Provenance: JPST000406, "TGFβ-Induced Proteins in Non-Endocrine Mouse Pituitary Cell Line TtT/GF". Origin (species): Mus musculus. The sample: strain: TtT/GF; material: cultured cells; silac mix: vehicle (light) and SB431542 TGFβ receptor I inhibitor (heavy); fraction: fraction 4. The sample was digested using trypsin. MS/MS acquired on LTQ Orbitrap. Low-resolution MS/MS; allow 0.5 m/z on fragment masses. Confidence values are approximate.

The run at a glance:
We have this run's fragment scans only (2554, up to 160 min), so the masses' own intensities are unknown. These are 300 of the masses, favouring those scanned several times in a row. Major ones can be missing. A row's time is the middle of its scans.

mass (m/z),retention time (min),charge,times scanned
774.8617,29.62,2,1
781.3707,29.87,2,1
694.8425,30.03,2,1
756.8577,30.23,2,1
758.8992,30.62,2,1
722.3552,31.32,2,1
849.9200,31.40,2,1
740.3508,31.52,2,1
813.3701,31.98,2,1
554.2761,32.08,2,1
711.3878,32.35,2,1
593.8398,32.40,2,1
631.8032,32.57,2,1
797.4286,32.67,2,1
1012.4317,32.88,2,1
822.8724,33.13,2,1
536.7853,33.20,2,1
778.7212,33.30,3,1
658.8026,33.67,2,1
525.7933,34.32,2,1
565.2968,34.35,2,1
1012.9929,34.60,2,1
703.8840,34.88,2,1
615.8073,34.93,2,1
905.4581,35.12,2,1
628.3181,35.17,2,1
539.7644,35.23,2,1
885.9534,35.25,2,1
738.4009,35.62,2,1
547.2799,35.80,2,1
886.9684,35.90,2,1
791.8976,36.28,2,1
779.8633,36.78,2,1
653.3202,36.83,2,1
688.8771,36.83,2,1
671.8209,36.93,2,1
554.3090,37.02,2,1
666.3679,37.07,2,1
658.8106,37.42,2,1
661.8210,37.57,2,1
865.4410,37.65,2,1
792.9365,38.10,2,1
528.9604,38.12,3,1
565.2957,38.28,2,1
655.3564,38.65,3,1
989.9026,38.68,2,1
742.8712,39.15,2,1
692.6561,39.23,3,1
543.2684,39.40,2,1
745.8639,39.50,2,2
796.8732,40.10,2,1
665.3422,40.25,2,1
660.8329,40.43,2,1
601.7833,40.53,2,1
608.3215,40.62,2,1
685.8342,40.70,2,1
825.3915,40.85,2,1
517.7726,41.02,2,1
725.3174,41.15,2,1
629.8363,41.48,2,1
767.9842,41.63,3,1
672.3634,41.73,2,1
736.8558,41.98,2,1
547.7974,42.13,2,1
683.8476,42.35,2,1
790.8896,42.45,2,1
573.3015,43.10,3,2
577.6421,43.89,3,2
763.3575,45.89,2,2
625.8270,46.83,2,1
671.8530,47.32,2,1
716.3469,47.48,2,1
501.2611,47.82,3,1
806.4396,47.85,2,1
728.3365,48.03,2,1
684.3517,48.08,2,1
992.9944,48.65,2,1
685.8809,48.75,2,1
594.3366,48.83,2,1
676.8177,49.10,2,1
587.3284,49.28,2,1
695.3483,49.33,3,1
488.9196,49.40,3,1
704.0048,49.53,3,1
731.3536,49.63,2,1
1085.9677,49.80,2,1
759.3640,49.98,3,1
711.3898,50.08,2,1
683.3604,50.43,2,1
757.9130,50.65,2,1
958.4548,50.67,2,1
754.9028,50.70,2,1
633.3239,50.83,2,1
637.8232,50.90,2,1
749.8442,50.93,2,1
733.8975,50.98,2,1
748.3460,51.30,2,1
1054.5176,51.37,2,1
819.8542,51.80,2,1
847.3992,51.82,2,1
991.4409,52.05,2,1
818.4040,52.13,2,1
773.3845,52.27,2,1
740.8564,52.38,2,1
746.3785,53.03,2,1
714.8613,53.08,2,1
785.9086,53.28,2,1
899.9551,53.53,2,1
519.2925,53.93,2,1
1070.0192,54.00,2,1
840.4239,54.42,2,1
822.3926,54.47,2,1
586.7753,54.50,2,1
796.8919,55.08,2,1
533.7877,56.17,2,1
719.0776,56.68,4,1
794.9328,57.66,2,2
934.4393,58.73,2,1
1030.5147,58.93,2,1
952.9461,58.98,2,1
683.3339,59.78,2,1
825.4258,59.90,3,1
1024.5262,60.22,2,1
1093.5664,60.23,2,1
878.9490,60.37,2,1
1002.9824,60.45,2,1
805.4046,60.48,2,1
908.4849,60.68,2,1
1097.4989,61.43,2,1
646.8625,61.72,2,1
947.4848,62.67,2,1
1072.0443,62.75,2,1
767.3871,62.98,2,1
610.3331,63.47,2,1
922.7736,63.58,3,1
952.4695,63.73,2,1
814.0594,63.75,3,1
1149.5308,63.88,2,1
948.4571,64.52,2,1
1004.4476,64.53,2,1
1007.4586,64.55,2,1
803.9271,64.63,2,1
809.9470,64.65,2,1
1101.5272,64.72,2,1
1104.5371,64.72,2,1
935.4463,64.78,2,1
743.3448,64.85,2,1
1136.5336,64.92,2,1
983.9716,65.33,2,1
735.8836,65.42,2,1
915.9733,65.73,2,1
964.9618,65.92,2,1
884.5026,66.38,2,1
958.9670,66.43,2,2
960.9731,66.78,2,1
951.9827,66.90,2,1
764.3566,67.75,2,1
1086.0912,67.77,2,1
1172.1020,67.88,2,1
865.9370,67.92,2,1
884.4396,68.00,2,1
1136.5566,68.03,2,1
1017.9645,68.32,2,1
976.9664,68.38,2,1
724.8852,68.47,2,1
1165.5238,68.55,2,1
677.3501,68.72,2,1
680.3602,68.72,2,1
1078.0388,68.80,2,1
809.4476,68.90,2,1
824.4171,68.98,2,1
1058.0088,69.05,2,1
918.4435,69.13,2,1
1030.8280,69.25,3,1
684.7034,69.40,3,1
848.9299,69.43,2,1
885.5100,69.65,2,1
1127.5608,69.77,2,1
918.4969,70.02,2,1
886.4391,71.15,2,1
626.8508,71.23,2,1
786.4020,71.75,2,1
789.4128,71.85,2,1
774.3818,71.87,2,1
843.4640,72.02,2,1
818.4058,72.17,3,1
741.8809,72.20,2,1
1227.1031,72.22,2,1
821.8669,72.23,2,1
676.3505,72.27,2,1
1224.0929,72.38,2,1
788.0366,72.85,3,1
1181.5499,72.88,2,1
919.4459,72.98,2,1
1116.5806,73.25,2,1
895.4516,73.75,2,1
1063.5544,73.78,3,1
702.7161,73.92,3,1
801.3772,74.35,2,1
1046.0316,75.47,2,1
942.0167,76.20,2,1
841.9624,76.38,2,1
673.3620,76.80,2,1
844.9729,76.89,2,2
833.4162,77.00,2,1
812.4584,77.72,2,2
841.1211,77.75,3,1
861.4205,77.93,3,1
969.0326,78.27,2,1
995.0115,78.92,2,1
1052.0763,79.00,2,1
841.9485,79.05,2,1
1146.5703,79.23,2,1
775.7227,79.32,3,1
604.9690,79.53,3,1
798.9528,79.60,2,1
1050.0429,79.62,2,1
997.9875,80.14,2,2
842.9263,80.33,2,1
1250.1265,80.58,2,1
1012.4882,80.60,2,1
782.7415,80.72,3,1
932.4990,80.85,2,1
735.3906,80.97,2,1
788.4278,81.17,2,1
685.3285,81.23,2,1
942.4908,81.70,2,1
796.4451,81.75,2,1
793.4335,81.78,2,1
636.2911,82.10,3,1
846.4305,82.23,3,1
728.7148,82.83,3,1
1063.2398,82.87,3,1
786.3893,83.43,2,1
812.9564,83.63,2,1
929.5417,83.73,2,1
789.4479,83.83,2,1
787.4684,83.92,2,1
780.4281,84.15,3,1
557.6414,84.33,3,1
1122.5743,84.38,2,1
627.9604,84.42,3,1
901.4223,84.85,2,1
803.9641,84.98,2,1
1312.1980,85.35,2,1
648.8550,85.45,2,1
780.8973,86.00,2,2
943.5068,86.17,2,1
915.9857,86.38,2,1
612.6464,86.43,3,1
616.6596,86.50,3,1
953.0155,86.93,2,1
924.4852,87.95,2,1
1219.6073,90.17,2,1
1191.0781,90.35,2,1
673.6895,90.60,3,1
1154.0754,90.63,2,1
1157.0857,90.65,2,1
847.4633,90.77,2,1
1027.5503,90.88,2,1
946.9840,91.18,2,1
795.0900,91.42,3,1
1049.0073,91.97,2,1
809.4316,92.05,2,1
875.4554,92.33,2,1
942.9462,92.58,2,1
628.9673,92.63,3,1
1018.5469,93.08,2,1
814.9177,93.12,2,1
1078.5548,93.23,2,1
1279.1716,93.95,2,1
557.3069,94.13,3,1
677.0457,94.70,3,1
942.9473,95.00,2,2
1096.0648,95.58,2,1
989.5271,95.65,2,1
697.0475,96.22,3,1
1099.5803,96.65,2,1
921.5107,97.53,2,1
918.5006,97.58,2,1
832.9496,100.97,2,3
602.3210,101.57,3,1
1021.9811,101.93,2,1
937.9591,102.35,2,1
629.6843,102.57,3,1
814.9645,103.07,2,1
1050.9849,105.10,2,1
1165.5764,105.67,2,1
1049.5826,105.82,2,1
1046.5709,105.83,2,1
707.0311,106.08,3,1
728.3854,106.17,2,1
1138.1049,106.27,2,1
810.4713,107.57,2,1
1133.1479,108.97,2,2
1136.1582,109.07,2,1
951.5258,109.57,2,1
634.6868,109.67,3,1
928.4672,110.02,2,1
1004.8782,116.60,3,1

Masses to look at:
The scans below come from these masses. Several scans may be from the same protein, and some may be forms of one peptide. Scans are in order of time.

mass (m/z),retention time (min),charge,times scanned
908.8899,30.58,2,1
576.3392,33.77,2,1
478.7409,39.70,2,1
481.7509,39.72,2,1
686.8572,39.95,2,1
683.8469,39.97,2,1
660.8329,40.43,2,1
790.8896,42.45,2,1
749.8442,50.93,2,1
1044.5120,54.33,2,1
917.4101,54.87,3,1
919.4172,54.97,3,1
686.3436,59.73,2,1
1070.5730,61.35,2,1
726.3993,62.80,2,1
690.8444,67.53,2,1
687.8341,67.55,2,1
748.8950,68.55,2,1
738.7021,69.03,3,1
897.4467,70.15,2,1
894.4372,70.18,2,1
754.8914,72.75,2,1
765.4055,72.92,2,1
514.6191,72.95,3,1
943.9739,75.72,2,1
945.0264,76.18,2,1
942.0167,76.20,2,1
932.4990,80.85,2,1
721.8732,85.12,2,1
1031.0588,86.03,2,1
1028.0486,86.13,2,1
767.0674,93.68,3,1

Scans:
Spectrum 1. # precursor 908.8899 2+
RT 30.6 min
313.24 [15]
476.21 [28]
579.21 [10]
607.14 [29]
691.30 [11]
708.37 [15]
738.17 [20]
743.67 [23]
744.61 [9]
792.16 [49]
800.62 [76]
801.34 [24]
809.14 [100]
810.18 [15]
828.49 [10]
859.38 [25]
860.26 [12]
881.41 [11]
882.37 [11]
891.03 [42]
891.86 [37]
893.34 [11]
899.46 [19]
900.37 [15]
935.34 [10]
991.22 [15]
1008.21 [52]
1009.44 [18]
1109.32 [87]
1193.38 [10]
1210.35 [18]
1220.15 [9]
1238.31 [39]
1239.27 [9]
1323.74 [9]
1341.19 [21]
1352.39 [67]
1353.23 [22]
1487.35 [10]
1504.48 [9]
Peak annotations: 476.21 is y3 +YC[+57.0215]K[+6.0201] | 607.14 is y4 +M | 738.17 is y5 +M | 809.14 is y6 +A | 1109.32 is y9 +GQD | 1238.31 is y10 +E | 1352.39 is y11 +N | 800.62 is y13++ +NK[+6.0201] | 579.21 is b5 | 708.37 is b6 +E | 893.34 is b8 +GQ | 1008.21 is b9 +D | 1210.35 is b11 +AM | 1341.19 is b12 +M | 1504.48 is b13 +Y | 691.30 is b6-NH3 | 991.22 is b9-NH3 | 1193.38 is b11-NH3 | 1487.35 is b13-NH3 | 743.67 is y12++ or b13-H2O++ | 792.16 is y6-NH3 or y13-H2O++ | 810.18 is y6 13C | 1239.27 is y10 13C | 1353.23 is y11 13C
Matches:
1. SENK[+6.0201]NEGQDAMMYC[+57.0215]K[+6.0201] | 99%
Source protein: Neuroplastin (Nptn, P97300)

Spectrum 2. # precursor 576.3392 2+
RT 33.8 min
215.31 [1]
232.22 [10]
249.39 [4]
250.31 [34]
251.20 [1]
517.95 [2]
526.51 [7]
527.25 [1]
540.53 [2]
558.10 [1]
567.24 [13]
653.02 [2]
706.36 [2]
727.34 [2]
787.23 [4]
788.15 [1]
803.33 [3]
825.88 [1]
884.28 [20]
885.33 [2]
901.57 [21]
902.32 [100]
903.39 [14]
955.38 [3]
Peak annotations: 250.31 is y2 +PK[+6.0201] | 955.38 is y8 | 526.51 is y9++ +P | 653.02 is b6 | 787.23 is b7 +K[+6.0201] | 902.32 is b8 +D | 232.22 is y2-H2O | 884.28 is b8-H2O | 567.24 is precursor-H2O++ | 788.15 is b7 13C | 903.39 is b8 13C
Matches:
1. VPEVDIK[+6.0201]DPK[+6.0201] | 99%
Source protein: AHNAK nucleoprotein (Ahnak, E9Q616)

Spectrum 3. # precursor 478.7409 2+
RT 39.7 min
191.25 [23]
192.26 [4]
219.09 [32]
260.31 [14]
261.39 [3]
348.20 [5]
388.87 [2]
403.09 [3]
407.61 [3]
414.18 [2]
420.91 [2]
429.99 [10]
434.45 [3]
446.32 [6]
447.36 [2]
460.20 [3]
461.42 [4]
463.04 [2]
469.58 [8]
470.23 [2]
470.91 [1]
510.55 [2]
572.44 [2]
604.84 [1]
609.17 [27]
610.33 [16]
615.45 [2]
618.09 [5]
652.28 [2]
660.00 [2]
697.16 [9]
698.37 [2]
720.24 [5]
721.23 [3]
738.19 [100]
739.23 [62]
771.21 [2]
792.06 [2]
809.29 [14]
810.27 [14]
Peak annotations: 260.31 is y2 +IK | 446.32 is y4 +GE | 609.17 is y5 +Y | 738.19 is y6 +E | 809.29 is y7 +A | 219.09 is b2 +FA | 348.20 is b3 +E | 697.16 is b6 +YGE | 720.24 is y6-H2O | 191.25 is a2 | 469.58 is precursor-H2O++ | 447.36 is y4 13C | 739.23 is y6 13C
Matches:
1. FAEYGEIK | 99%
Source protein: RNA-binding protein 8A (Rbm8a, Q9CWZ3)

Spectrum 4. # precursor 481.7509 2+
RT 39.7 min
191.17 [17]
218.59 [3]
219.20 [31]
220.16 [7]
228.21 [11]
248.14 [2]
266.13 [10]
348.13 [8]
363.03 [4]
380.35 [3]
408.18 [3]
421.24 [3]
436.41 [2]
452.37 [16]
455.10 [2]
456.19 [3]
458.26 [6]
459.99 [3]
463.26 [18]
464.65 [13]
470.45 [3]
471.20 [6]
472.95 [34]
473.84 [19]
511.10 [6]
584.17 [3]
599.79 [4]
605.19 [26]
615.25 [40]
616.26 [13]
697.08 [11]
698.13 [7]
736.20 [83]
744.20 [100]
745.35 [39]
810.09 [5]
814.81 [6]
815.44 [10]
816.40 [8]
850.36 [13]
Against scan 3, this peptide measures about 6.02 Da heavier. Shared peaks include that scan's b2, b3 and b6. Moved by the same mass: that scan's y2 to 266.13, y4 to 452.37, y5 to 615.25, y6 to 744.20, y7 to 815.44.
Peak annotations: 266.13 is y2 +IK[+6.0201] | 452.37 is y4 +GE | 615.25 is y5 +Y | 744.20 is y6 +E | 815.44 is y7 +A | 408.18 is y7++ | 219.20 is b2 +FA | 348.13 is b3 +E | 511.10 is b4 +Y | 697.08 is b6 +GE | 810.09 is b7 +I | 248.14 is y2-H2O | 191.17 is a2 | 472.95 is precursor-H2O++ | 616.26 is y5 13C | 698.13 is b6 13C | 745.35 is y6 13C
Matches:
1. FAEYGEIK[+6.0201] | 99%
Source protein: RNA-binding protein 8A (Rbm8a, Q9CWZ3)

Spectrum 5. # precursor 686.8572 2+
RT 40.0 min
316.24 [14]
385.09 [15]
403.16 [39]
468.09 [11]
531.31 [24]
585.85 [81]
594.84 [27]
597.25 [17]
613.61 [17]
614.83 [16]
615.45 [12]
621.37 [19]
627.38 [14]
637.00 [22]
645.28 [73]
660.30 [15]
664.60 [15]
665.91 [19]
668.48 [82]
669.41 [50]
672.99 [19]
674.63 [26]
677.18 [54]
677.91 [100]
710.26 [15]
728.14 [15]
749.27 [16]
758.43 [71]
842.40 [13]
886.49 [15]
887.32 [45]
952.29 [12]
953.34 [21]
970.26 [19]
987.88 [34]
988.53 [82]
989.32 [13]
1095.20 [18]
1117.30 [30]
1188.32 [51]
Peak annotations: 316.24 is y2 +YK[+6.0201] | 403.16 is y3 +S | 531.31 is y4 +Q | 645.28 is y5 +N | 758.43 is y6 +L | 887.32 is y7 +E | 988.53 is y8 +T | 1117.30 is y9 +E | 1188.32 is y10 +A | 594.84 is y10++ | 385.09 is b4 | 615.45 is b6 +TE | 728.14 is b7 +L | 842.40 is b8 +N | 627.38 is y5-H2O | 621.37 is y11-H2O++ | 468.09 is b5-H2O | 597.25 is b6-H2O | 710.26 is b7-H2O | 952.29 is b9-H2O | 953.34 is b9-NH3 | 677.91 is precursor-H2O++
Matches:
1. IAAETELNQSYK[+6.0201] | 99%
Source protein: Importin-8 (Ipo8, Q7TMY7)

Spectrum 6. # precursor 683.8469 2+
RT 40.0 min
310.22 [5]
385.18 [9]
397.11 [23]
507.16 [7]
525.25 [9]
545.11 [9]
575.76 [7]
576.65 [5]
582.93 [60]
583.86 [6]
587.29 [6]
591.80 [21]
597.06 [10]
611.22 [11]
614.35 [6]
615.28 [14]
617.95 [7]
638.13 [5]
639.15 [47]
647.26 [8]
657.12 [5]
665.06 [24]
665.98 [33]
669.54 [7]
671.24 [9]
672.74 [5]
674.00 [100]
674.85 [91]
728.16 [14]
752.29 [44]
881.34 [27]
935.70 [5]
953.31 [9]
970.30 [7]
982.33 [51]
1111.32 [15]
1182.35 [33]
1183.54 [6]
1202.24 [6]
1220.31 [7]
Relative to scan 5, the neutral mass is about 6.02 Da lighter. The peaks in common include scan 5's b4, b6 and b7. Shifted by that mass: scan 5's y2 to 310.22, y3 to 397.11, y4 to 525.25, y5 to 639.15, y6 to 752.29.
Peak annotations: 310.22 is y2 +YK | 397.11 is y3 +S | 525.25 is y4 +Q | 639.15 is y5 +N | 752.29 is y6 +L | 881.34 is y7 +E | 982.33 is y8 +T | 1111.32 is y9 +E | 1182.35 is y10 +A | 591.80 is y10++ | 385.18 is b4 | 615.28 is b6 +TE | 728.16 is b7 +L | 970.30 is b9 +NQ | 1220.31 is b11 +SY | 507.16 is y4-H2O | 582.93 is y10-H2O++ | 597.06 is b6-H2O | 953.31 is b9-NH3 | 587.29 is a6 | 1183.54 is y10 13C
Matches:
1. IAAETELNQSYK | 99%
Source protein: Importin-8 (Ipo8, Q7TMY7)

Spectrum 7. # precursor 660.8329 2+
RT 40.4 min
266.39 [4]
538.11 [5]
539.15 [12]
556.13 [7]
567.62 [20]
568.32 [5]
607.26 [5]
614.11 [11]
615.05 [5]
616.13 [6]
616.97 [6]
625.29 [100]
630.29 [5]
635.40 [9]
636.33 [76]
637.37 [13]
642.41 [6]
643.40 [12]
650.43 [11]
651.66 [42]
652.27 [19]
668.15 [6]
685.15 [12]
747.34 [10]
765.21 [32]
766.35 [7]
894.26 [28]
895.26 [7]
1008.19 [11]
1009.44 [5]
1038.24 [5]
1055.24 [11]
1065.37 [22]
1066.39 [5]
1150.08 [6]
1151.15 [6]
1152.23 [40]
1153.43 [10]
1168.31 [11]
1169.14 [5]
Peak annotations: 539.15 is y4 | 636.33 is y5 +P | 765.21 is y6 +E | 894.26 is y7 +E | 1008.19 is y8 +N | 1065.37 is y9 +G | 1152.23 is y10 +S | 625.29 is y11++ +P | 556.13 is b6 | 685.15 is b7 +E | 1055.24 is b10 +PC[+57.0215]L | 1168.31 is b11 +L | 567.62 is y10-H2O++ | 616.13 is y11-H2O++ | 538.11 is b6-H2O | 668.15 is b7-NH3 | 1038.24 is b10-NH3 | 651.66 is precursor-H2O++ | 637.37 is y5 13C | 766.35 is y6 13C | 895.26 is y7 13C | 1066.39 is y9 13C | 1169.14 is b11 13C
Matches:
1. APSGNEEPC[+57.0215]LLK[+6.0201] | 99%
Source protein: Filamin-C (Flnc, Q8VHX6)

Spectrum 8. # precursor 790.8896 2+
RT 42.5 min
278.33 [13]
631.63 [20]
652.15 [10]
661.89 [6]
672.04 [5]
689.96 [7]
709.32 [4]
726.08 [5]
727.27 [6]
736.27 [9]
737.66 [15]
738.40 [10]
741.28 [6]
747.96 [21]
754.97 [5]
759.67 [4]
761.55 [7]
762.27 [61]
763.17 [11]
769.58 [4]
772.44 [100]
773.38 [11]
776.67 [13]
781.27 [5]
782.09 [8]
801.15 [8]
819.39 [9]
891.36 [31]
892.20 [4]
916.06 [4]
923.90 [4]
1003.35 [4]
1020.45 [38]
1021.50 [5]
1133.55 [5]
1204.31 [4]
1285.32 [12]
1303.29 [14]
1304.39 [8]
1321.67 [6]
Peak annotations: 278.33 is y2 +PR[+6.0201] | 762.27 is y7 | 891.36 is y8 +E | 1020.45 is y9 +E | 1133.55 is y10 +L | 1321.67 is y12 +TS | 741.28 is y13++ +C[+57.0215] | 819.39 is b7 | 1204.31 is b11 | 1303.29 is b12 +V | 672.04 is b6-H2O | 801.15 is b7-H2O | 1285.32 is b12-H2O | 763.17 is y7 13C | 892.20 is y8 13C | 1021.50 is y9 13C | 1304.39 is b12 13C
Matches:
1. VC[+57.0215]TSLEEPSNSVPR[+6.0201] | 99%
Source protein: Nesprin-2 (Syne2, Q6ZWQ0)

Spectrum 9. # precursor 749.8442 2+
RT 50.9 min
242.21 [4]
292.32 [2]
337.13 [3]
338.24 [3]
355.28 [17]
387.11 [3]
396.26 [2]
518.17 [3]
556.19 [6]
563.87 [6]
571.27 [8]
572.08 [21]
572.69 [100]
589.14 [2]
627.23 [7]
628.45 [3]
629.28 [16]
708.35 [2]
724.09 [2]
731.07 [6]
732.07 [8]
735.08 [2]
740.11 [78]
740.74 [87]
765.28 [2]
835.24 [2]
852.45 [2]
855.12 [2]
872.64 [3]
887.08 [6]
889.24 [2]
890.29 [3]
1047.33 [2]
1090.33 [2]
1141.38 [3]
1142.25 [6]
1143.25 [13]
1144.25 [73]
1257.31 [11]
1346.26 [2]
Peak annotations: 396.26 is y3 +NEK[+6.0201] | 556.19 is y4 +C[+57.0215] | 627.23 is y5 +A | 1144.25 is y9 | 572.69 is y9++ | 1257.31 is y10 +L | 629.28 is y10++ | 242.21 is b2 +QL | 355.28 is b3 +L | 1346.26 is b11 | 563.87 is y9-H2O++ | 337.13 is b3-H2O | 338.24 is b3-NH3 | 740.74 is precursor-H2O++
Matches:
1. QLLPC[+57.0215]EMAC[+57.0215]NEK[+6.0201] | 99%
Source protein: N-acetylneuraminate-9-phosphate synthase (Nans, Q99J77)

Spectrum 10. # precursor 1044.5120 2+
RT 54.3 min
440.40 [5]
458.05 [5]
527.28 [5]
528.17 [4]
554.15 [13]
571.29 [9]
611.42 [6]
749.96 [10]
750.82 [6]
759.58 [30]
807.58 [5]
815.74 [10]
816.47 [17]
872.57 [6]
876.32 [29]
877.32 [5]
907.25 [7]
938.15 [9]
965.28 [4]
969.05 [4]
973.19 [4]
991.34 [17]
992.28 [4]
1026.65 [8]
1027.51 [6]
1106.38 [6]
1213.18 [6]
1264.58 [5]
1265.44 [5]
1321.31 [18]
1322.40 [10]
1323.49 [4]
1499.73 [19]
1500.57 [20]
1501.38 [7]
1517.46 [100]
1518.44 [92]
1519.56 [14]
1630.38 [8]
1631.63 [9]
Peak annotations: 611.42 is y5 | 876.32 is y8 +GAH | 991.34 is y9 +D | 1106.38 is y10 +D | 1264.58 is y12 +SA | 1321.31 is y13 +G | 1517.46 is y15 +PV | 759.58 is y15++ | 1630.38 is y16 +L | 815.74 is y16++ | 872.57 is y17++ +L | 938.15 is y18++ +M | 458.05 is b4 | 571.29 is b5 +L | 1499.73 is y15-H2O | 1500.57 is y15-NH3 | 554.15 is b5-NH3 | 965.28 is b10-NH3 | 877.32 is y8 13C | 992.28 is y9 13C | 1322.40 is y13 13C | 1501.38 is y15-NH3 13C | 1518.44 is y15 13C
Matches:
1. NVMLLPVGSADDGAHSQNEK[+6.0201] | 99%
Source protein: Cytosolic non-specific dipeptidase (Cndp2, Q9D1A2)

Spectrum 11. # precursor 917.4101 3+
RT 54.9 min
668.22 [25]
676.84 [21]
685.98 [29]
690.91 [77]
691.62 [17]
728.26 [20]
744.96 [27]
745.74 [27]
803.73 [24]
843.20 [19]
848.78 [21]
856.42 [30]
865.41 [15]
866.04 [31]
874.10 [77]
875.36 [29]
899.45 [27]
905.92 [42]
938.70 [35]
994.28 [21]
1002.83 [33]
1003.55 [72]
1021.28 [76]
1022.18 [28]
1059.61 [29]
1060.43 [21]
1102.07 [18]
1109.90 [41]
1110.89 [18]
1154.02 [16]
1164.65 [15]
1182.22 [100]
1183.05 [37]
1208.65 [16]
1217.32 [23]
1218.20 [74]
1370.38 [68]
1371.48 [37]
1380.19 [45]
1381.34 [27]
Peak annotations: 874.10 is y8 | 1021.28 is y9 +F | 1380.19 is y12 +PFD | 1002.83 is y18++ | 1059.61 is y19++ +I | 1109.90 is y20++ +T | 1182.22 is y22++ +GS | 1217.32 is y23++ +A | 1370.38 is b14 | 685.98 is b14++ | 865.41 is b17++ +PFD | 938.70 is b18++ +F | 728.26 is b8-H2O | 676.84 is b14-H2O++ | 1022.18 is y9 13C | 1371.48 is b14 13C | 1381.34 is y12 13C
Matches:
1. MGQAGSTISNSHAQPFDFPDDSQNAK | 90%
Source protein: Gap junction alpha-1 protein (Gja1, P23242)

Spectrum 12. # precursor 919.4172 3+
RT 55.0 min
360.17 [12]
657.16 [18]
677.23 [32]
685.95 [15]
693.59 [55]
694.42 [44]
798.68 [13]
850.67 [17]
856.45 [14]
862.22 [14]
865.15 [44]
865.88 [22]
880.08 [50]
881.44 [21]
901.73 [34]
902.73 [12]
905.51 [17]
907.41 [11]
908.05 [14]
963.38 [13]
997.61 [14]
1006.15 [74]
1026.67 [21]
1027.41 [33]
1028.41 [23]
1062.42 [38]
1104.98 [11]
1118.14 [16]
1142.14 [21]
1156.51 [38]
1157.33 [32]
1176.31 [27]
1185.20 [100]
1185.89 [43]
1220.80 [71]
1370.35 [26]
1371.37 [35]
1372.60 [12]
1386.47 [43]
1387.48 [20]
Relative to scan 11, the neutral mass is about 6.02 Da heavier. The peaks in common include scan 11's b14, b14++ and b17++. Moved by the same mass, divided by the ion's charge: scan 11's y8 to 880.08, y9 to 1027.41, y12 to 1386.47, y18++ to 1006.15, y19++ to 1062.42.
Peak annotations: 880.08 is y8 | 1027.41 is y9 +F | 1142.14 is y10 +D | 1386.47 is y12 +PF | 693.59 is y12++ | 905.51 is y16++ | 1006.15 is y18++ +SN | 1062.42 is y19++ +I | 1156.51 is y21++ +ST | 1185.20 is y22++ +G | 1220.80 is y23++ +A | 1370.35 is b14 | 685.95 is b14++ | 865.15 is b17++ +PFD | 798.68 is b16-H2O++ | 862.22 is y8-H2O or y15++ | 1176.31 is y22-NH3++ or y22-H2O++ | 1028.41 is y9 13C | 1387.48 is y12 13C
Matches:
1. MGQAGSTISNSHAQPFDFPDDSQNAK[+6.0201] | 90%
Source protein: Gap junction alpha-1 protein (Gja1, P23242)

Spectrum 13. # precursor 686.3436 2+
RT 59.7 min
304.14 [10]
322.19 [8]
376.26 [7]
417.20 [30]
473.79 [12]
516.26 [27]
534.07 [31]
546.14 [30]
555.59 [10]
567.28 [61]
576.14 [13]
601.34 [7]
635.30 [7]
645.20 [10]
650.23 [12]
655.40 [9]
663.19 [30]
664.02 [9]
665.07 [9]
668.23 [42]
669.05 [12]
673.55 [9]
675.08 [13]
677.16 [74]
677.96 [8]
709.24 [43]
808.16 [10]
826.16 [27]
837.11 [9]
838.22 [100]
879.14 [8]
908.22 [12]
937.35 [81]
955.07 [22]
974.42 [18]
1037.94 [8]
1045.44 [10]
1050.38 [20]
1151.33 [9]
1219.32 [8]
Peak annotations: 546.14 is y4 | 709.24 is y5 +Y | 838.22 is y6 +E | 937.35 is y7 +V | 1050.38 is y8 +L | 1151.33 is y9 +T | 576.14 is y9++ | 322.19 is b3 +GYT | 534.07 is b5 +LV | 663.19 is b6 +E | 826.16 is b7 +Y | 1219.32 is b10 +ETY | 567.28 is y9-H2O++ | 645.20 is b6-H2O | 808.16 is b7-H2O | 635.30 is a6 | 417.20 is y3 or b4-H2O | 677.16 is precursor-H2O++ | 664.02 is b6 13C
Matches:
1. GYTLVEYETYK[+6.0201] | 99%
Source protein: RNA-binding protein 8A (Rbm8a, Q9CWZ3)

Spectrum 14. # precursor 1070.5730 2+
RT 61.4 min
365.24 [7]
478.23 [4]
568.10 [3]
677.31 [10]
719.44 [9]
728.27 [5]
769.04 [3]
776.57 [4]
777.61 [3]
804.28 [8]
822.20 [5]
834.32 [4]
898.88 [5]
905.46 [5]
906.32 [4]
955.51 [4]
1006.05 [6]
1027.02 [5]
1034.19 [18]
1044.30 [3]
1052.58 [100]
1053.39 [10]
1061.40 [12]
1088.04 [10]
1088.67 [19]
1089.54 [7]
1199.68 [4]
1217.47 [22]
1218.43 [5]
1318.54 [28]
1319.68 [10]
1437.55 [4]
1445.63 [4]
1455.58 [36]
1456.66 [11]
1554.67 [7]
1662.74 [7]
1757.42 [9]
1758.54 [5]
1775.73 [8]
Peak annotations: 365.24 is y3 +PSR[+6.0201] | 478.23 is y4 +L | 677.31 is y6 +AQ | 1088.67 is y10 | 1217.47 is y11 +E | 1318.54 is y12 +T | 1455.58 is y13 +H | 728.27 is y13++ | 1554.67 is y14 +V | 834.32 is y15++ +L | 898.88 is y16++ +E | 955.51 is y17++ +I | 1006.05 is y18++ +T | 822.20 is b7 | 1052.58 is b9 +TE | 1662.74 is b15 | 1775.73 is b16 +L | 1437.55 is y13-H2O | 719.44 is y13-H2O++ | 568.10 is b5-H2O | 804.28 is b7-H2O | 905.46 is b8-H2O | 1445.63 is b13-H2O | 1061.40 is precursor-H2O++ | 1053.39 is b9 13C | 1089.54 is y10 13C | 1218.43 is y11 13C | 1319.68 is y12 13C | 1456.66 is y13 13C
Matches:
1. ETIELVHTEPTNVAQLPSR[+6.0201] | 99%
Source protein: Twinfilin-2 (Twf2, Q9Z0P5)

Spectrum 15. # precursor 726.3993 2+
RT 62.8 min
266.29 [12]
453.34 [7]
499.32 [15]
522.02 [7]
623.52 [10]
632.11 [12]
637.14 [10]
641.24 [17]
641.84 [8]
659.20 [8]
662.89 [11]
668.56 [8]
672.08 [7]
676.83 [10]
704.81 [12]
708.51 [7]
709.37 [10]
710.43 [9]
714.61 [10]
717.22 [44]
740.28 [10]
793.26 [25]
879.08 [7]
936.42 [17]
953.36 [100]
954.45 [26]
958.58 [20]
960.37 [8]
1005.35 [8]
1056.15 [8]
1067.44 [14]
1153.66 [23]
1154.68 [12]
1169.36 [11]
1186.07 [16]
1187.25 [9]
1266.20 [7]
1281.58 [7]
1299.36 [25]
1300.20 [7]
Peak annotations: 266.29 is y2 +IK[+6.0201] | 793.26 is y7 | 953.36 is y8 +C[+57.0215] | 1153.66 is y10 +SL | 676.83 is y12++ +AQ | 499.32 is b5 | 659.20 is b6 +C[+57.0215] | 960.37 is b9 +GED | 1299.36 is b12 +LII | 936.42 is y8-NH3 | 1169.36 is b11-NH3 | 641.24 is b6-H2O or y11++ | 717.22 is precursor-H2O++ | 954.45 is y8 13C | 1154.68 is y10 13C | 1300.20 is b12 13C
Matches:
1. VAQSLC[+57.0215]GEDLIIK[+6.0201] | 99%
Source protein: TAR DNA-binding protein 43 (Tardbp, Q921F2)

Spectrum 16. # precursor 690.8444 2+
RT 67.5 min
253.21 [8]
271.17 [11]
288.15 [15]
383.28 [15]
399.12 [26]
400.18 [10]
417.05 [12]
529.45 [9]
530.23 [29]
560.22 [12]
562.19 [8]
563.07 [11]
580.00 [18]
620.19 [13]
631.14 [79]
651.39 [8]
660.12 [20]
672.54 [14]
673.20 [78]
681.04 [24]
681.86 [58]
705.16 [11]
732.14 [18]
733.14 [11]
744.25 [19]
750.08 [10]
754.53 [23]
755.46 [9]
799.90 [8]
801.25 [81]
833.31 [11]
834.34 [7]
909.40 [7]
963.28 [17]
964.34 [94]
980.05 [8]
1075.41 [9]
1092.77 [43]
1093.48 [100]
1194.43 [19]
Peak annotations: 383.28 is y3 +TEK[+6.0201] | 530.23 is y4 +F | 631.14 is y5 +T | 744.25 is y6 +L | 801.25 is y7 +G | 964.34 is y8 +Y | 1093.48 is y9 +E | 1194.43 is y10 +T | 288.15 is b2 +WT | 417.05 is b3 +E | 580.00 is b4 +Y | 750.08 is b6 +GL | 1075.41 is y9-H2O | 399.12 is b3-H2O | 562.19 is b4-H2O | 732.14 is b6-H2O | 833.31 is b7-H2O | 681.86 is precursor-H2O++ | 400.18 is b3-H2O 13C | 834.34 is b7-H2O 13C
Matches:
1. WTEYGLTFTEK[+6.0201] | 99%
Source protein: Non-selective voltage-gated ion channel VDAC1 (Vdac1, Q60932)

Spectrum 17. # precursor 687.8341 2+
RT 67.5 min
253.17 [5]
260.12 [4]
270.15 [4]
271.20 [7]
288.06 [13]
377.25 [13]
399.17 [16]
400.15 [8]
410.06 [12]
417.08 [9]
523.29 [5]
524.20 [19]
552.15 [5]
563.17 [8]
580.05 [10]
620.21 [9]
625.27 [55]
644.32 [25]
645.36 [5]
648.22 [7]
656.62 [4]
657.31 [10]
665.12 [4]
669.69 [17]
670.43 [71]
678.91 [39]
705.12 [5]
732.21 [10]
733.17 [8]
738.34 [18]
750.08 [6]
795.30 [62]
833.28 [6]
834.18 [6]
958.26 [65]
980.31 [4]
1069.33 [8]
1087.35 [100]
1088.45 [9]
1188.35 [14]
Compared with scan 16, the neutral mass is about 6.02 Da lighter. Recurring here: scan 16's b2, b3 and b4. Shifted by that mass: scan 16's y3 to 377.25, y4 to 524.20, y5 to 625.27, y6 to 738.34, y7 to 795.30.
Peak annotations: 377.25 is y3 +TEK | 524.20 is y4 +F | 625.27 is y5 +T | 738.34 is y6 +L | 795.30 is y7 +G | 958.26 is y8 +Y | 1087.35 is y9 +E | 1188.35 is y10 +T | 288.06 is b2 +WT | 417.08 is b3 +E | 580.05 is b4 +Y | 270.15 is b2-H2O | 399.17 is b3-H2O | 563.17 is b4-NH3 | 732.21 is b6-H2O | 833.28 is b7-H2O | 980.31 is b8-H2O | 260.12 is a2 | 552.15 is a4 | 678.91 is precursor-H2O++ | 1088.45 is y9 13C
Matches:
1. WTEYGLTFTEK | 99%
Source protein: Non-selective voltage-gated ion channel VDAC1 (Vdac1, Q60932)

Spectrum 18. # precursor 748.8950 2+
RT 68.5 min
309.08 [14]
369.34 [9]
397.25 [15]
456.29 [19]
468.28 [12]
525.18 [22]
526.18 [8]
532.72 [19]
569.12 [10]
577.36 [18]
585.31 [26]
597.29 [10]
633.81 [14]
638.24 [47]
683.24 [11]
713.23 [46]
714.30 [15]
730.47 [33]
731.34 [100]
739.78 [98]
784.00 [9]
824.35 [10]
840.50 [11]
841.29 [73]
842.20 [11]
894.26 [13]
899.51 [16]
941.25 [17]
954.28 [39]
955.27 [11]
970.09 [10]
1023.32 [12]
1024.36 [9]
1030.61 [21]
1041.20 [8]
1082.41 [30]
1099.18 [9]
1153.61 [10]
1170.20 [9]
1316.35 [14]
Peak annotations: 309.08 is y2 +QR[+6.0201] | 456.29 is y3 +F | 585.31 is y4 +E | 713.23 is y5 +Q | 841.29 is y6 +Q | 954.28 is y7 +L | 1082.41 is y8 +Q | 1153.61 is y9 +A | 577.36 is y9++ | 633.81 is y10++ +L | 1041.20 is b9 | 1316.35 is b11 +FQ | 824.35 is y6-NH3 | 397.25 is b4-H2O | 525.18 is b5-H2O | 638.24 is b6-H2O | 894.26 is b8-H2O | 1023.32 is b9-H2O | 739.78 is precursor-H2O++ | 714.30 is y5 13C | 842.20 is y6 13C | 955.27 is y7 13C
Matches:
1. ETLAQLQQEFQR[+6.0201] | 99%
Source protein: Prefoldin subunit 6 (Pfdn6, Q03958)

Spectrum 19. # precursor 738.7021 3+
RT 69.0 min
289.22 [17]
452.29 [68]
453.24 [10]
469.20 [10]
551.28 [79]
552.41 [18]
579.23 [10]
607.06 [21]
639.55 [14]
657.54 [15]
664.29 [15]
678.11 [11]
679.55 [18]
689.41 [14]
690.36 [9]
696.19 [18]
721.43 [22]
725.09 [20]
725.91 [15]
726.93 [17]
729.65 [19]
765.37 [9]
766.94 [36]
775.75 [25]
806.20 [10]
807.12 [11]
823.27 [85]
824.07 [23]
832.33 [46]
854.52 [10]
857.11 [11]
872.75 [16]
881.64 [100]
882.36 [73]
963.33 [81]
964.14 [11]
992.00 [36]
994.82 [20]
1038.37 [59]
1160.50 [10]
Peak annotations: 289.22 is y3 +GGR | 452.29 is y4 +Y | 551.28 is y5 +V | 664.29 is y6 +L | 765.37 is y7 +T | 994.82 is y18++ | 775.75 is b14++ | 832.33 is b15++ +L | 881.64 is b16++ +V | 963.33 is b17++ +Y | 992.00 is b18++ +G | 766.94 is b14-H2O++ | 823.27 is b15-H2O++ | 453.24 is y4 13C | 552.41 is y5 13C
Matches:
1. LLQYC[+57.0215]ETGVQEGATLVYGGR | 90%
Source protein: Mitochondrial 10-formyltetrahydrofolate dehydrogenase (Aldh1l2, Q8K009)

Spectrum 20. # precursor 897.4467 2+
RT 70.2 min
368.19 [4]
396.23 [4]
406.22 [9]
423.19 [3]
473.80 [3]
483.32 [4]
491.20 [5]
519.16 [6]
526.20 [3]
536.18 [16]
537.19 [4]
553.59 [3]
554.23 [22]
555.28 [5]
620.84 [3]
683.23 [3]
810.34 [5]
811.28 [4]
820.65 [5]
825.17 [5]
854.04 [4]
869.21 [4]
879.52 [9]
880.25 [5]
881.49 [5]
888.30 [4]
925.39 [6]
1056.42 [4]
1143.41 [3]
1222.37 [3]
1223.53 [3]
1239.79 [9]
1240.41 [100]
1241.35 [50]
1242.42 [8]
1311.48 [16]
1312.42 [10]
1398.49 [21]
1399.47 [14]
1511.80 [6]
Peak annotations: 810.34 is y7 | 925.39 is y8 +D | 1056.42 is y9 +M | 1143.41 is y10 +S | 1240.41 is y11 +P | 620.84 is y11++ | 1311.48 is y12 +A | 1398.49 is y13 +S | 1511.80 is y14 +I | 396.23 is b4 | 483.32 is b5 +S | 554.23 is b6 +A | 1222.37 is y11-H2O | 1223.53 is y11-NH3 | 536.18 is b6-H2O | 368.19 is a4 | 526.20 is a6 | 888.30 is precursor-H2O++ | 555.28 is b6 13C | 1241.35 is y11 13C | 1312.42 is y12 13C | 1399.47 is y13 13C
Matches:
1. GPQISAPSMDFNLEGPK[+6.0201] | 99%
Source protein: AHNAK nucleoprotein (Ahnak, E9Q616)

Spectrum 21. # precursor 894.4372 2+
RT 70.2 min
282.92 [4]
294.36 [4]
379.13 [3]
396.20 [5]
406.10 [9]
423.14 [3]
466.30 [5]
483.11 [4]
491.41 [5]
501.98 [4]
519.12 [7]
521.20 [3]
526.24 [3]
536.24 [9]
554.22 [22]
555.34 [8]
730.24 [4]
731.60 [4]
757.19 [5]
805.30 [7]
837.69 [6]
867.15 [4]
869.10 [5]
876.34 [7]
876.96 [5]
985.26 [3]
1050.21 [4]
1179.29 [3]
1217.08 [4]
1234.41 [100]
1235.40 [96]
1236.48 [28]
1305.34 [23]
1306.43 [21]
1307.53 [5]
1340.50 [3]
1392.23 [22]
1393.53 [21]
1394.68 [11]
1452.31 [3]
Relative to scan 20, this peptide measures about 6.02 Da lighter. The peaks in common include that scan's b4, b5 and b6. Shifted by that mass: scan 20's y9 to 1050.21, y11 to 1234.41, y12 to 1305.34, y13 to 1392.23.
Peak annotations: 1050.21 is y9 | 1234.41 is y11 +PS | 1305.34 is y12 +A | 1392.23 is y13 +S | 396.20 is b4 | 483.11 is b5 +S | 554.22 is b6 +A | 869.10 is b9 +PSM | 379.13 is b4-NH3 | 536.24 is b6-H2O | 1340.50 is b13-H2O | 555.34 is b6 13C | 1235.40 is y11 13C | 1306.43 is y12 13C
Matches:
1. GPQISAPSMDFNLEGPK | 90%
Source protein: AHNAK nucleoprotein (Ahnak, E9Q616)

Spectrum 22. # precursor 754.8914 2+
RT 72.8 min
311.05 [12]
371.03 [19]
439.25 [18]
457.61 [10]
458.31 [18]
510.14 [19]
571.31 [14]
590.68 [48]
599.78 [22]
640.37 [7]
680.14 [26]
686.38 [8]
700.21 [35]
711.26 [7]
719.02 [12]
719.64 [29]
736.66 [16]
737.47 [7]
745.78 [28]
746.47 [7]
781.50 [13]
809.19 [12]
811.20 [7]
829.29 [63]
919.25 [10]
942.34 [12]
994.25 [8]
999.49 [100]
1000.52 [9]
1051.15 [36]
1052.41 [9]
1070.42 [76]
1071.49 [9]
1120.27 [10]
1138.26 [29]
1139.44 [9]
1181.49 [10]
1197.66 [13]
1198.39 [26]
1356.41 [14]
Peak annotations: 371.03 is y3 +FAK[+6.0201] | 458.31 is y4 +S | 571.31 is y5 +L | 700.21 is y6 +E | 829.29 is y7 +E | 942.34 is y8 +L | 999.49 is y9 +G | 1070.42 is y10 +A | 1198.39 is y11 +Q | 599.78 is y11++ | 311.05 is b2 +FY | 439.25 is b3 +Q | 510.14 is b4 +A | 680.14 is b6 +GL | 809.19 is b7 +E | 1051.15 is b9 +EL | 1138.26 is b10 +S | 1356.41 is b12 +FA | 811.20 is y7-H2O | 1052.41 is y10-H2O | 1181.49 is y11-NH3 | 590.68 is y11-H2O++ | 1120.27 is b10-H2O | 745.78 is precursor-H2O++ | 1000.52 is y9 13C | 1071.49 is y10 13C | 1139.44 is b10 13C
Matches:
1. FYQAGLEELSFAK[+6.0201] | 99%
Source protein: Serpin B8 (Serpinb8, O08800)

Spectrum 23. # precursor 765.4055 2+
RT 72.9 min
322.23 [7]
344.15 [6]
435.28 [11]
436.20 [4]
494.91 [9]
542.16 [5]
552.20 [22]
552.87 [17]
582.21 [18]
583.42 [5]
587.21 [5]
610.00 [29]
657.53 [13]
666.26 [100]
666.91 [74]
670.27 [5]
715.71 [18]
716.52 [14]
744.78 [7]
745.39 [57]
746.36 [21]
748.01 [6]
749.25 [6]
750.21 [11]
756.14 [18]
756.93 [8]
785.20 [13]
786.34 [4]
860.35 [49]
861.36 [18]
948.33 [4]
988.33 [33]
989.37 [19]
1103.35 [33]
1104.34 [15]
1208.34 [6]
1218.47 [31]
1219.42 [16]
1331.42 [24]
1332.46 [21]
Peak annotations: 322.23 is y2 +FR | 435.28 is y3 +L | 582.21 is y4 +F | 745.39 is y5 +Y | 860.35 is y6 +D | 988.33 is y7 +K | 494.91 is y7++ | 1103.35 is y8 +D | 552.20 is y8++ | 1218.47 is y9 +D | 610.00 is y9++ | 1331.42 is y10 +L | 666.26 is y10++ | 715.71 is y11++ +V | 542.16 is b5 | 670.27 is b6 +K | 785.20 is b7 +D | 948.33 is b8 +Y | 1208.34 is b10 +FL | 756.14 is precursor-H2O++ | 436.20 is y3 13C | 746.36 is y5 13C | 786.34 is b7 13C | 861.36 is y6 13C | 989.37 is y7 13C | 1104.34 is y8 13C | 1219.42 is y9 13C | 1332.46 is y10 13C
Matches:
1. VVLDDKDYFLFR | 99%
Source protein: 10 kDa heat shock protein, mitochondrial (Hspe1, Q64433)

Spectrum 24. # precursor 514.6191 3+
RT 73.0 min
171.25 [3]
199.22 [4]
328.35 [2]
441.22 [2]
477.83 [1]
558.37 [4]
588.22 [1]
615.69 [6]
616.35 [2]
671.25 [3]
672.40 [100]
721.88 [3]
Relative to scan 23, the neutral mass is about 12.04 Da heavier. Moved by the same mass, divided by the ion's charge: scan 23's y8++ to 558.37, y9++ to 615.69, y10++ to 672.40, y11++ to 721.88.
Peak annotations: 441.22 is y3 +LFR[+6.0201] | 558.37 is y8++ | 615.69 is y9++ +D | 672.40 is y10++ +L | 721.88 is y11++ +V | 199.22 is b2 +VV | 171.25 is a2
Matches:
1. VVLDDK[+6.0201]DYFLFR[+6.0201] | 99%
Source protein: 10 kDa heat shock protein, mitochondrial (Hspe1, Q64433)

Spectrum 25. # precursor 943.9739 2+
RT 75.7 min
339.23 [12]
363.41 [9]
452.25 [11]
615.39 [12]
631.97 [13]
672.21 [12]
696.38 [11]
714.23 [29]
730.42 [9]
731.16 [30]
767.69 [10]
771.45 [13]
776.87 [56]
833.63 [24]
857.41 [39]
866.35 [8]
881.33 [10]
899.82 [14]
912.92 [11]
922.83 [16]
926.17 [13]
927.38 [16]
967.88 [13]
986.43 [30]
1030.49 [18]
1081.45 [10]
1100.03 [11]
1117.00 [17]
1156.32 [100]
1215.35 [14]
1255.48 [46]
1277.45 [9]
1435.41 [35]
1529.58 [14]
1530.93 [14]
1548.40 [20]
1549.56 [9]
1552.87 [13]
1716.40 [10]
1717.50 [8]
Peak annotations: 339.23 is y2 +WK[+6.0201] | 452.25 is y3 +L | 615.39 is y4 +Y | 672.21 is y5 +G | 857.41 is y7 +GQ | 986.43 is y8 +E | 1156.32 is y10 +GL | 1255.48 is y11 +V | 1552.87 is y14 +PAE | 776.87 is y14++ | 833.63 is y15++ +N | 631.97 is b6 | 731.16 is b7 +V | 1030.49 is b10 +GLE | 1215.35 is b12 +GQ | 1435.41 is b14 +GY | 1548.40 is b15 +L | 1081.45 is y9-H2O | 767.69 is y14-H2O++ | 714.23 is b7-NH3 | 1549.56 is b15 13C
Matches:
1. GYNPAEVGLEGQGYLWK[+6.0201] | 99%
Source protein: Translation initiation factor eIF2B subunit epsilon (Eif2b5, Q8CHW4)

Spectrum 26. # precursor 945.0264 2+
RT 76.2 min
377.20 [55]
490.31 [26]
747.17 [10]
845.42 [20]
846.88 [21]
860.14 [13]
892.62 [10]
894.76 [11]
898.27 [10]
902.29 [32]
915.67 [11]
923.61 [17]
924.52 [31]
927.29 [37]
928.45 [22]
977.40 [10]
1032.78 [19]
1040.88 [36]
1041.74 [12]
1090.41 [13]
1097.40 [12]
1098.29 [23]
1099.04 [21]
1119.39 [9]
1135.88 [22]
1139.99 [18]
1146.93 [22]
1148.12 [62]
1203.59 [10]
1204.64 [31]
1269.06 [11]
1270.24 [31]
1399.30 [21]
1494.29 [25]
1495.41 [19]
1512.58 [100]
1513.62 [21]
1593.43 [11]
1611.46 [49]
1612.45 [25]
Peak annotations: 377.20 is y3 +VPR[+6.0201] | 490.31 is y4 +I | 977.40 is y9 | 1090.41 is y10 +L | 1204.64 is y11 +N | 894.76 is y16++ | 1512.58 is b14 | 1611.46 is b15 +V | 1513.62 is b14 13C | 1612.45 is b15 13C
Matches:
1. TVNELQNLTSAEVIVPR[+6.0201] | 99%
Source protein: Insulin-like growth factor 2 mRNA-binding protein 2 (Igf2bp2, Q5SF07)

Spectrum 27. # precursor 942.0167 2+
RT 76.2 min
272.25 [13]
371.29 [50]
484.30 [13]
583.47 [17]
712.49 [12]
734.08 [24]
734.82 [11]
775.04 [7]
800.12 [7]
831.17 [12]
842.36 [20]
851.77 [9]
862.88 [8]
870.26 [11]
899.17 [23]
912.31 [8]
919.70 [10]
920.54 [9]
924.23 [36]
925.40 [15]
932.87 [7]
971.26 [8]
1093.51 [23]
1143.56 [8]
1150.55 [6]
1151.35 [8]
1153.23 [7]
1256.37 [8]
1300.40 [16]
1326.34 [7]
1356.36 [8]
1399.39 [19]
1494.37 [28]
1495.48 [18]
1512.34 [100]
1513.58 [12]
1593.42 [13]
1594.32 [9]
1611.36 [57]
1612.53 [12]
Peak annotations: 272.25 is y2 +PR | 371.29 is y3 +V | 484.30 is y4 +I | 583.47 is y5 +V | 712.49 is y6 +E | 870.26 is y8 +SA | 842.36 is y15++ | 912.31 is b8 | 1300.40 is b12 | 1143.56 is a11 | 932.87 is precursor-H2O++
Matches:
1. TVNELQNLTSAEVIVPR | 99%
Source protein: Insulin-like growth factor 2 mRNA-binding protein 2 (Igf2bp2, Q5SF07)

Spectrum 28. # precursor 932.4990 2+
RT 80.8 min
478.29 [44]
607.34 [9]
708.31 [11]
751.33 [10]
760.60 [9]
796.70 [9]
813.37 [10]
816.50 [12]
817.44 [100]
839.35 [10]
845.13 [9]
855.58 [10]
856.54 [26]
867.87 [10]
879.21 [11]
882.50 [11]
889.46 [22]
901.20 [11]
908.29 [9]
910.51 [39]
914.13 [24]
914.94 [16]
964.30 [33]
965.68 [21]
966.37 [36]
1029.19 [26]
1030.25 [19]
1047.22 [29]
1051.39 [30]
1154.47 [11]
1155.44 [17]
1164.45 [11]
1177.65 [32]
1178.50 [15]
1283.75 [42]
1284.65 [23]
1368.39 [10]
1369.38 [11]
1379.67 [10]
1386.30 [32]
Peak annotations: 478.29 is y4 | 607.34 is y5 +E | 817.44 is y7 +PL | 964.30 is y8 +F | 1051.39 is y9 +S | 1164.45 is y10 +L | 796.70 is y14++ | 813.37 is b8 | 1047.22 is b10 +SF | 1386.30 is b13 +PLE | 1029.19 is b10-H2O | 1368.39 is b13-H2O | 1369.38 is b13-NH3
Matches:
1. SLAEANNLSFPLEPLSR[+6.0201] | 99%
Source protein: Cyclin-Y (Ccny, Q8BGU5)

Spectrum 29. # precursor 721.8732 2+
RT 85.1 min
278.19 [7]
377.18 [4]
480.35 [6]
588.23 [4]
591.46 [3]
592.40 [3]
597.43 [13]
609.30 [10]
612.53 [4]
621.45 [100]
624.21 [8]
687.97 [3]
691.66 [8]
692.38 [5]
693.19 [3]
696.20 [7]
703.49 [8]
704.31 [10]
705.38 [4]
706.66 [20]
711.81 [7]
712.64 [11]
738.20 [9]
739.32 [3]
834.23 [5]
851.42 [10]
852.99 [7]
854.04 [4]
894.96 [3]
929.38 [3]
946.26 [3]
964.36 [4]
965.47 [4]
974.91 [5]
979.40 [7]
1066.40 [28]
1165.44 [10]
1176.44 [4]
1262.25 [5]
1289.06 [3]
Peak annotations: 480.35 is y3 +WLR[+6.0201] | 609.30 is y4 +E | 738.20 is y5 +E | 851.42 is y6 +L | 979.40 is y7 +Q | 1066.40 is y8 +S | 1165.44 is y9 +V | 278.19 is b2 +YN | 377.18 is b3 +V | 946.26 is b8-NH3 | 712.64 is precursor-H2O++ | 739.32 is y5 13C
Matches:
1. YNVSQLEEWLR[+6.0201] | 99%
Source protein: Unconventional myosin-Va (Myo5a, Q99104)

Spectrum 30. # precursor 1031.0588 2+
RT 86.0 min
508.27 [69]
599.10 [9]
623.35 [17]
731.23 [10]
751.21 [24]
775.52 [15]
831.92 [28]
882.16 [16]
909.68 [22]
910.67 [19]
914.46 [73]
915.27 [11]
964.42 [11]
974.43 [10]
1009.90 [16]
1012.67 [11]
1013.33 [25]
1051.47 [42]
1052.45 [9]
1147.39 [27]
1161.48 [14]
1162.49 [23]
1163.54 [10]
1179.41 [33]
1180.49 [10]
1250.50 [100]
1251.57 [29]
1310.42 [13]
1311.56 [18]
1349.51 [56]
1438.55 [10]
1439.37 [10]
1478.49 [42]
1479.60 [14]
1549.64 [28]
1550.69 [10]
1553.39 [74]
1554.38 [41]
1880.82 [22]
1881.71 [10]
Peak annotations: 508.27 is y4 | 623.35 is y5 +D | 751.21 is y6 +Q | 914.46 is y7 +Y | 1051.47 is y8 +H | 1179.41 is y9 +Q | 1250.50 is y10 +A | 1349.51 is y11 +V | 1478.49 is y12 +E | 1549.64 is y13 +A | 775.52 is y13++ | 831.92 is y14++ +L | 909.68 is y16++ +GV | 974.43 is y17++ +E | 882.16 is b9 | 1147.39 is b11 +QH | 1310.42 is b12 +Y | 1438.55 is b13 +Q | 1553.39 is b14 +D | 1880.82 is b17 +TLI | 1161.48 is y9-H2O | 1162.49 is y9-NH3 | 915.27 is y7 13C | 1052.45 is y8 13C | 1163.54 is y9-NH3 13C | 1180.49 is y9 13C | 1251.57 is y10 13C | 1439.37 is b13 13C | 1479.60 is y12 13C | 1550.69 is y13 13C | 1554.38 is b14 13C | 1881.71 is b17 13C
Matches:
1. LEGVLAEVAQHYQDTLIR[+6.0201] | 99%
Source protein: Ras GTPase-activating-like protein IQGAP1 (Iqgap1, Q9JKF1)

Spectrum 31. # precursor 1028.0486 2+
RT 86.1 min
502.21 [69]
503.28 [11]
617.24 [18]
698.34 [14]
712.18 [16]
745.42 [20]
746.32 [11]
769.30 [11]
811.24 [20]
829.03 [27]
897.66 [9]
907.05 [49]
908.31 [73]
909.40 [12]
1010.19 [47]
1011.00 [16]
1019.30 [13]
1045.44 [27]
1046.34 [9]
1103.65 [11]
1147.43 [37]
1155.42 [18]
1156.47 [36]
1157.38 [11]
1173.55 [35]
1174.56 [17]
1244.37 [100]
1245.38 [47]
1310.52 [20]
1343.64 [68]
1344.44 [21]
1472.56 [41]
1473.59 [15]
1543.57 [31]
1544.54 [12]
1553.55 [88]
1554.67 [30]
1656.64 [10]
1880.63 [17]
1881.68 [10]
Relative to scan 30, this peptide measures about 6.02 Da lighter. Shared peaks include that scan's b11, b12 and b14. Shifted by that mass: that scan's y4 to 502.21, y5 to 617.24, y6 to 745.42, y7 to 908.31, y8 to 1045.44.
Peak annotations: 502.21 is y4 | 617.24 is y5 +D | 745.42 is y6 +Q | 908.31 is y7 +Y | 1045.44 is y8 +H | 1173.55 is y9 +Q | 1244.37 is y10 +A | 1343.64 is y11 +V | 1472.56 is y12 +E | 1543.57 is y13 +A | 1656.64 is y14 +L | 829.03 is y14++ | 907.05 is y16++ +GV | 712.18 is b7 | 811.24 is b8 +V | 1147.43 is b11 +AQH | 1310.52 is b12 +Y | 1553.55 is b14 +QD | 1155.42 is y9-H2O | 503.28 is y4 13C | 746.32 is y6 13C | 909.40 is y7 13C | 1046.34 is y8 13C | 1174.56 is y9 13C | 1245.38 is y10 13C | 1344.44 is y11 13C | 1473.59 is y12 13C | 1544.54 is y13 13C | 1554.67 is b14 13C
Matches:
1. LEGVLAEVAQHYQDTLIR | 99%
Source protein: Ras GTPase-activating-like protein IQGAP1 (Iqgap1, Q9JKF1)

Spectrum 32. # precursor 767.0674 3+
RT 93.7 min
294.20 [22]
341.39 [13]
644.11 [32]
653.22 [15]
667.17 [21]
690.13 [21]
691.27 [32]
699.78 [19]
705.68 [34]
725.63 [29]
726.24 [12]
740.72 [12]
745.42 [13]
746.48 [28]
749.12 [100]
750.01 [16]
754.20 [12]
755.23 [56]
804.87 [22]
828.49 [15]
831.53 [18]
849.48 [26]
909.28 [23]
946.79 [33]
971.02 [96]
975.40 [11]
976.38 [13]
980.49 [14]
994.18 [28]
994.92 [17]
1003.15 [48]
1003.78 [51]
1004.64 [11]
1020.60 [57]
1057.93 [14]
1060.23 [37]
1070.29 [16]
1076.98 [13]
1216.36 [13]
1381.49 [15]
Peak annotations: 294.20 is y2 +LR[+6.0201] | 691.27 is y6 | 849.48 is y8 +GT | 341.39 is b3 +IQV | 1216.36 is b10 | 690.13 is b11++ +Y | 725.63 is b12++ +A | 754.20 is b13++ +G | 804.87 is b14++ +T | 946.79 is b17++ +GNL | 1003.78 is b18++ +L | 1060.23 is b19++ +L | 831.53 is y8-H2O | 971.02 is y17-H2O++ | 1020.60 is y18-H2O++ | 745.42 is b13-H2O++
Matches:
1. IQVPNC[+57.0215]DEIFYAGTGNLLLR[+6.0201] | 90%
Source protein: Coatomer subunit alpha (Copa, Q8CIE6)

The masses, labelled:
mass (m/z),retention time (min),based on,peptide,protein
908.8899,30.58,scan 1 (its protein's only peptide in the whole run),SENK[+6.0201]NEGQDAMMYC[+57.0215]K[+6.0201],Nptn (rests on one peptide)
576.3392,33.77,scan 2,VPEVDIK[+6.0201]DPK[+6.0201],Ahnak
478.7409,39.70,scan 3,FAEYGEIK,Rbm8a
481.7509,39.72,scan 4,FAEYGEIK[+6.0201],Rbm8a
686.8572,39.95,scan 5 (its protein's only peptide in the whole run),IAAETELNQSYK[+6.0201],Ipo8 (rests on one peptide)
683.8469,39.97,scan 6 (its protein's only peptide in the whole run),IAAETELNQSYK,Ipo8 (rests on one peptide)
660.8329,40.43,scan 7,APSGNEEPC[+57.0215]LLK[+6.0201],Flnc
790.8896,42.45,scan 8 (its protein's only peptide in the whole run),VC[+57.0215]TSLEEPSNSVPR[+6.0201],Syne2 (rests on one peptide)
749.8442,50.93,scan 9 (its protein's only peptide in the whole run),QLLPC[+57.0215]EMAC[+57.0215]NEK[+6.0201],Nans (rests on one peptide)
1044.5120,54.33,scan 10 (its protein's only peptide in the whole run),NVMLLPVGSADDGAHSQNEK[+6.0201],Cndp2 (rests on one peptide)
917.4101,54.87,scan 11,MGQAGSTISNSHAQPFDFPDDSQNAK,Gja1
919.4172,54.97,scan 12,MGQAGSTISNSHAQPFDFPDDSQNAK[+6.0201],Gja1
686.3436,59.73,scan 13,GYTLVEYETYK[+6.0201],Rbm8a
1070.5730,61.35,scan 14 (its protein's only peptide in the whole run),ETIELVHTEPTNVAQLPSR[+6.0201],Twf2 (rests on one peptide)
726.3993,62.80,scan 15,VAQSLC[+57.0215]GEDLIIK[+6.0201],Tardbp
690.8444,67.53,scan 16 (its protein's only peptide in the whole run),WTEYGLTFTEK[+6.0201],Vdac1 (rests on one peptide)
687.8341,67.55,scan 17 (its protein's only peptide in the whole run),WTEYGLTFTEK,Vdac1 (rests on one peptide)
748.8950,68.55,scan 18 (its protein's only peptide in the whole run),ETLAQLQQEFQR[+6.0201],Pfdn6 (rests on one peptide)
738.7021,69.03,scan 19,LLQYC[+57.0215]ETGVQEGATLVYGGR,Aldh1l2
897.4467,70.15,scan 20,GPQISAPSMDFNLEGPK[+6.0201],Ahnak
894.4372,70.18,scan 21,GPQISAPSMDFNLEGPK,Ahnak
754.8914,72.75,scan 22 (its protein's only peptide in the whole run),FYQAGLEELSFAK[+6.0201],Serpinb8 (rests on one peptide)
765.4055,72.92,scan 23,VVLDDKDYFLFR,Hspe1
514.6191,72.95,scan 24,VVLDDK[+6.0201]DYFLFR[+6.0201],Hspe1
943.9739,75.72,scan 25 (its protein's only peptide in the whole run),GYNPAEVGLEGQGYLWK[+6.0201],Eif2b5 (rests on one peptide)
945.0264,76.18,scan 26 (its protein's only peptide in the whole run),TVNELQNLTSAEVIVPR[+6.0201],Igf2bp2 (rests on one peptide)
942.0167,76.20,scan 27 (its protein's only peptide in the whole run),TVNELQNLTSAEVIVPR,Igf2bp2 (rests on one peptide)
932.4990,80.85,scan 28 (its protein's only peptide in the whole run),SLAEANNLSFPLEPLSR[+6.0201],Ccny (rests on one peptide)
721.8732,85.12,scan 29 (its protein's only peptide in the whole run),YNVSQLEEWLR[+6.0201],Myo5a (rests on one peptide)
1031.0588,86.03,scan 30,LEGVLAEVAQHYQDTLIR[+6.0201],Iqgap1
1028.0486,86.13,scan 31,LEGVLAEVAQHYQDTLIR,Iqgap1
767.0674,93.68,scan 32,IQVPNC[+57.0215]DEIFYAGTGNLLLR[+6.0201],Copa

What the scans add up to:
- Scans 2, 20 and 21: 2 peptides of AHNAK nucleoprotein (Ahnak, E9Q616). These scans cover residues 3558-3567 and 5224-5240 of its 5656 residues.
- Scans 3, 4 and 13: 2 peptides of RNA-binding protein 8A (Rbm8a, Q9CWZ3). These scans cover residues 93-100 and 115-125 of its 174 residues.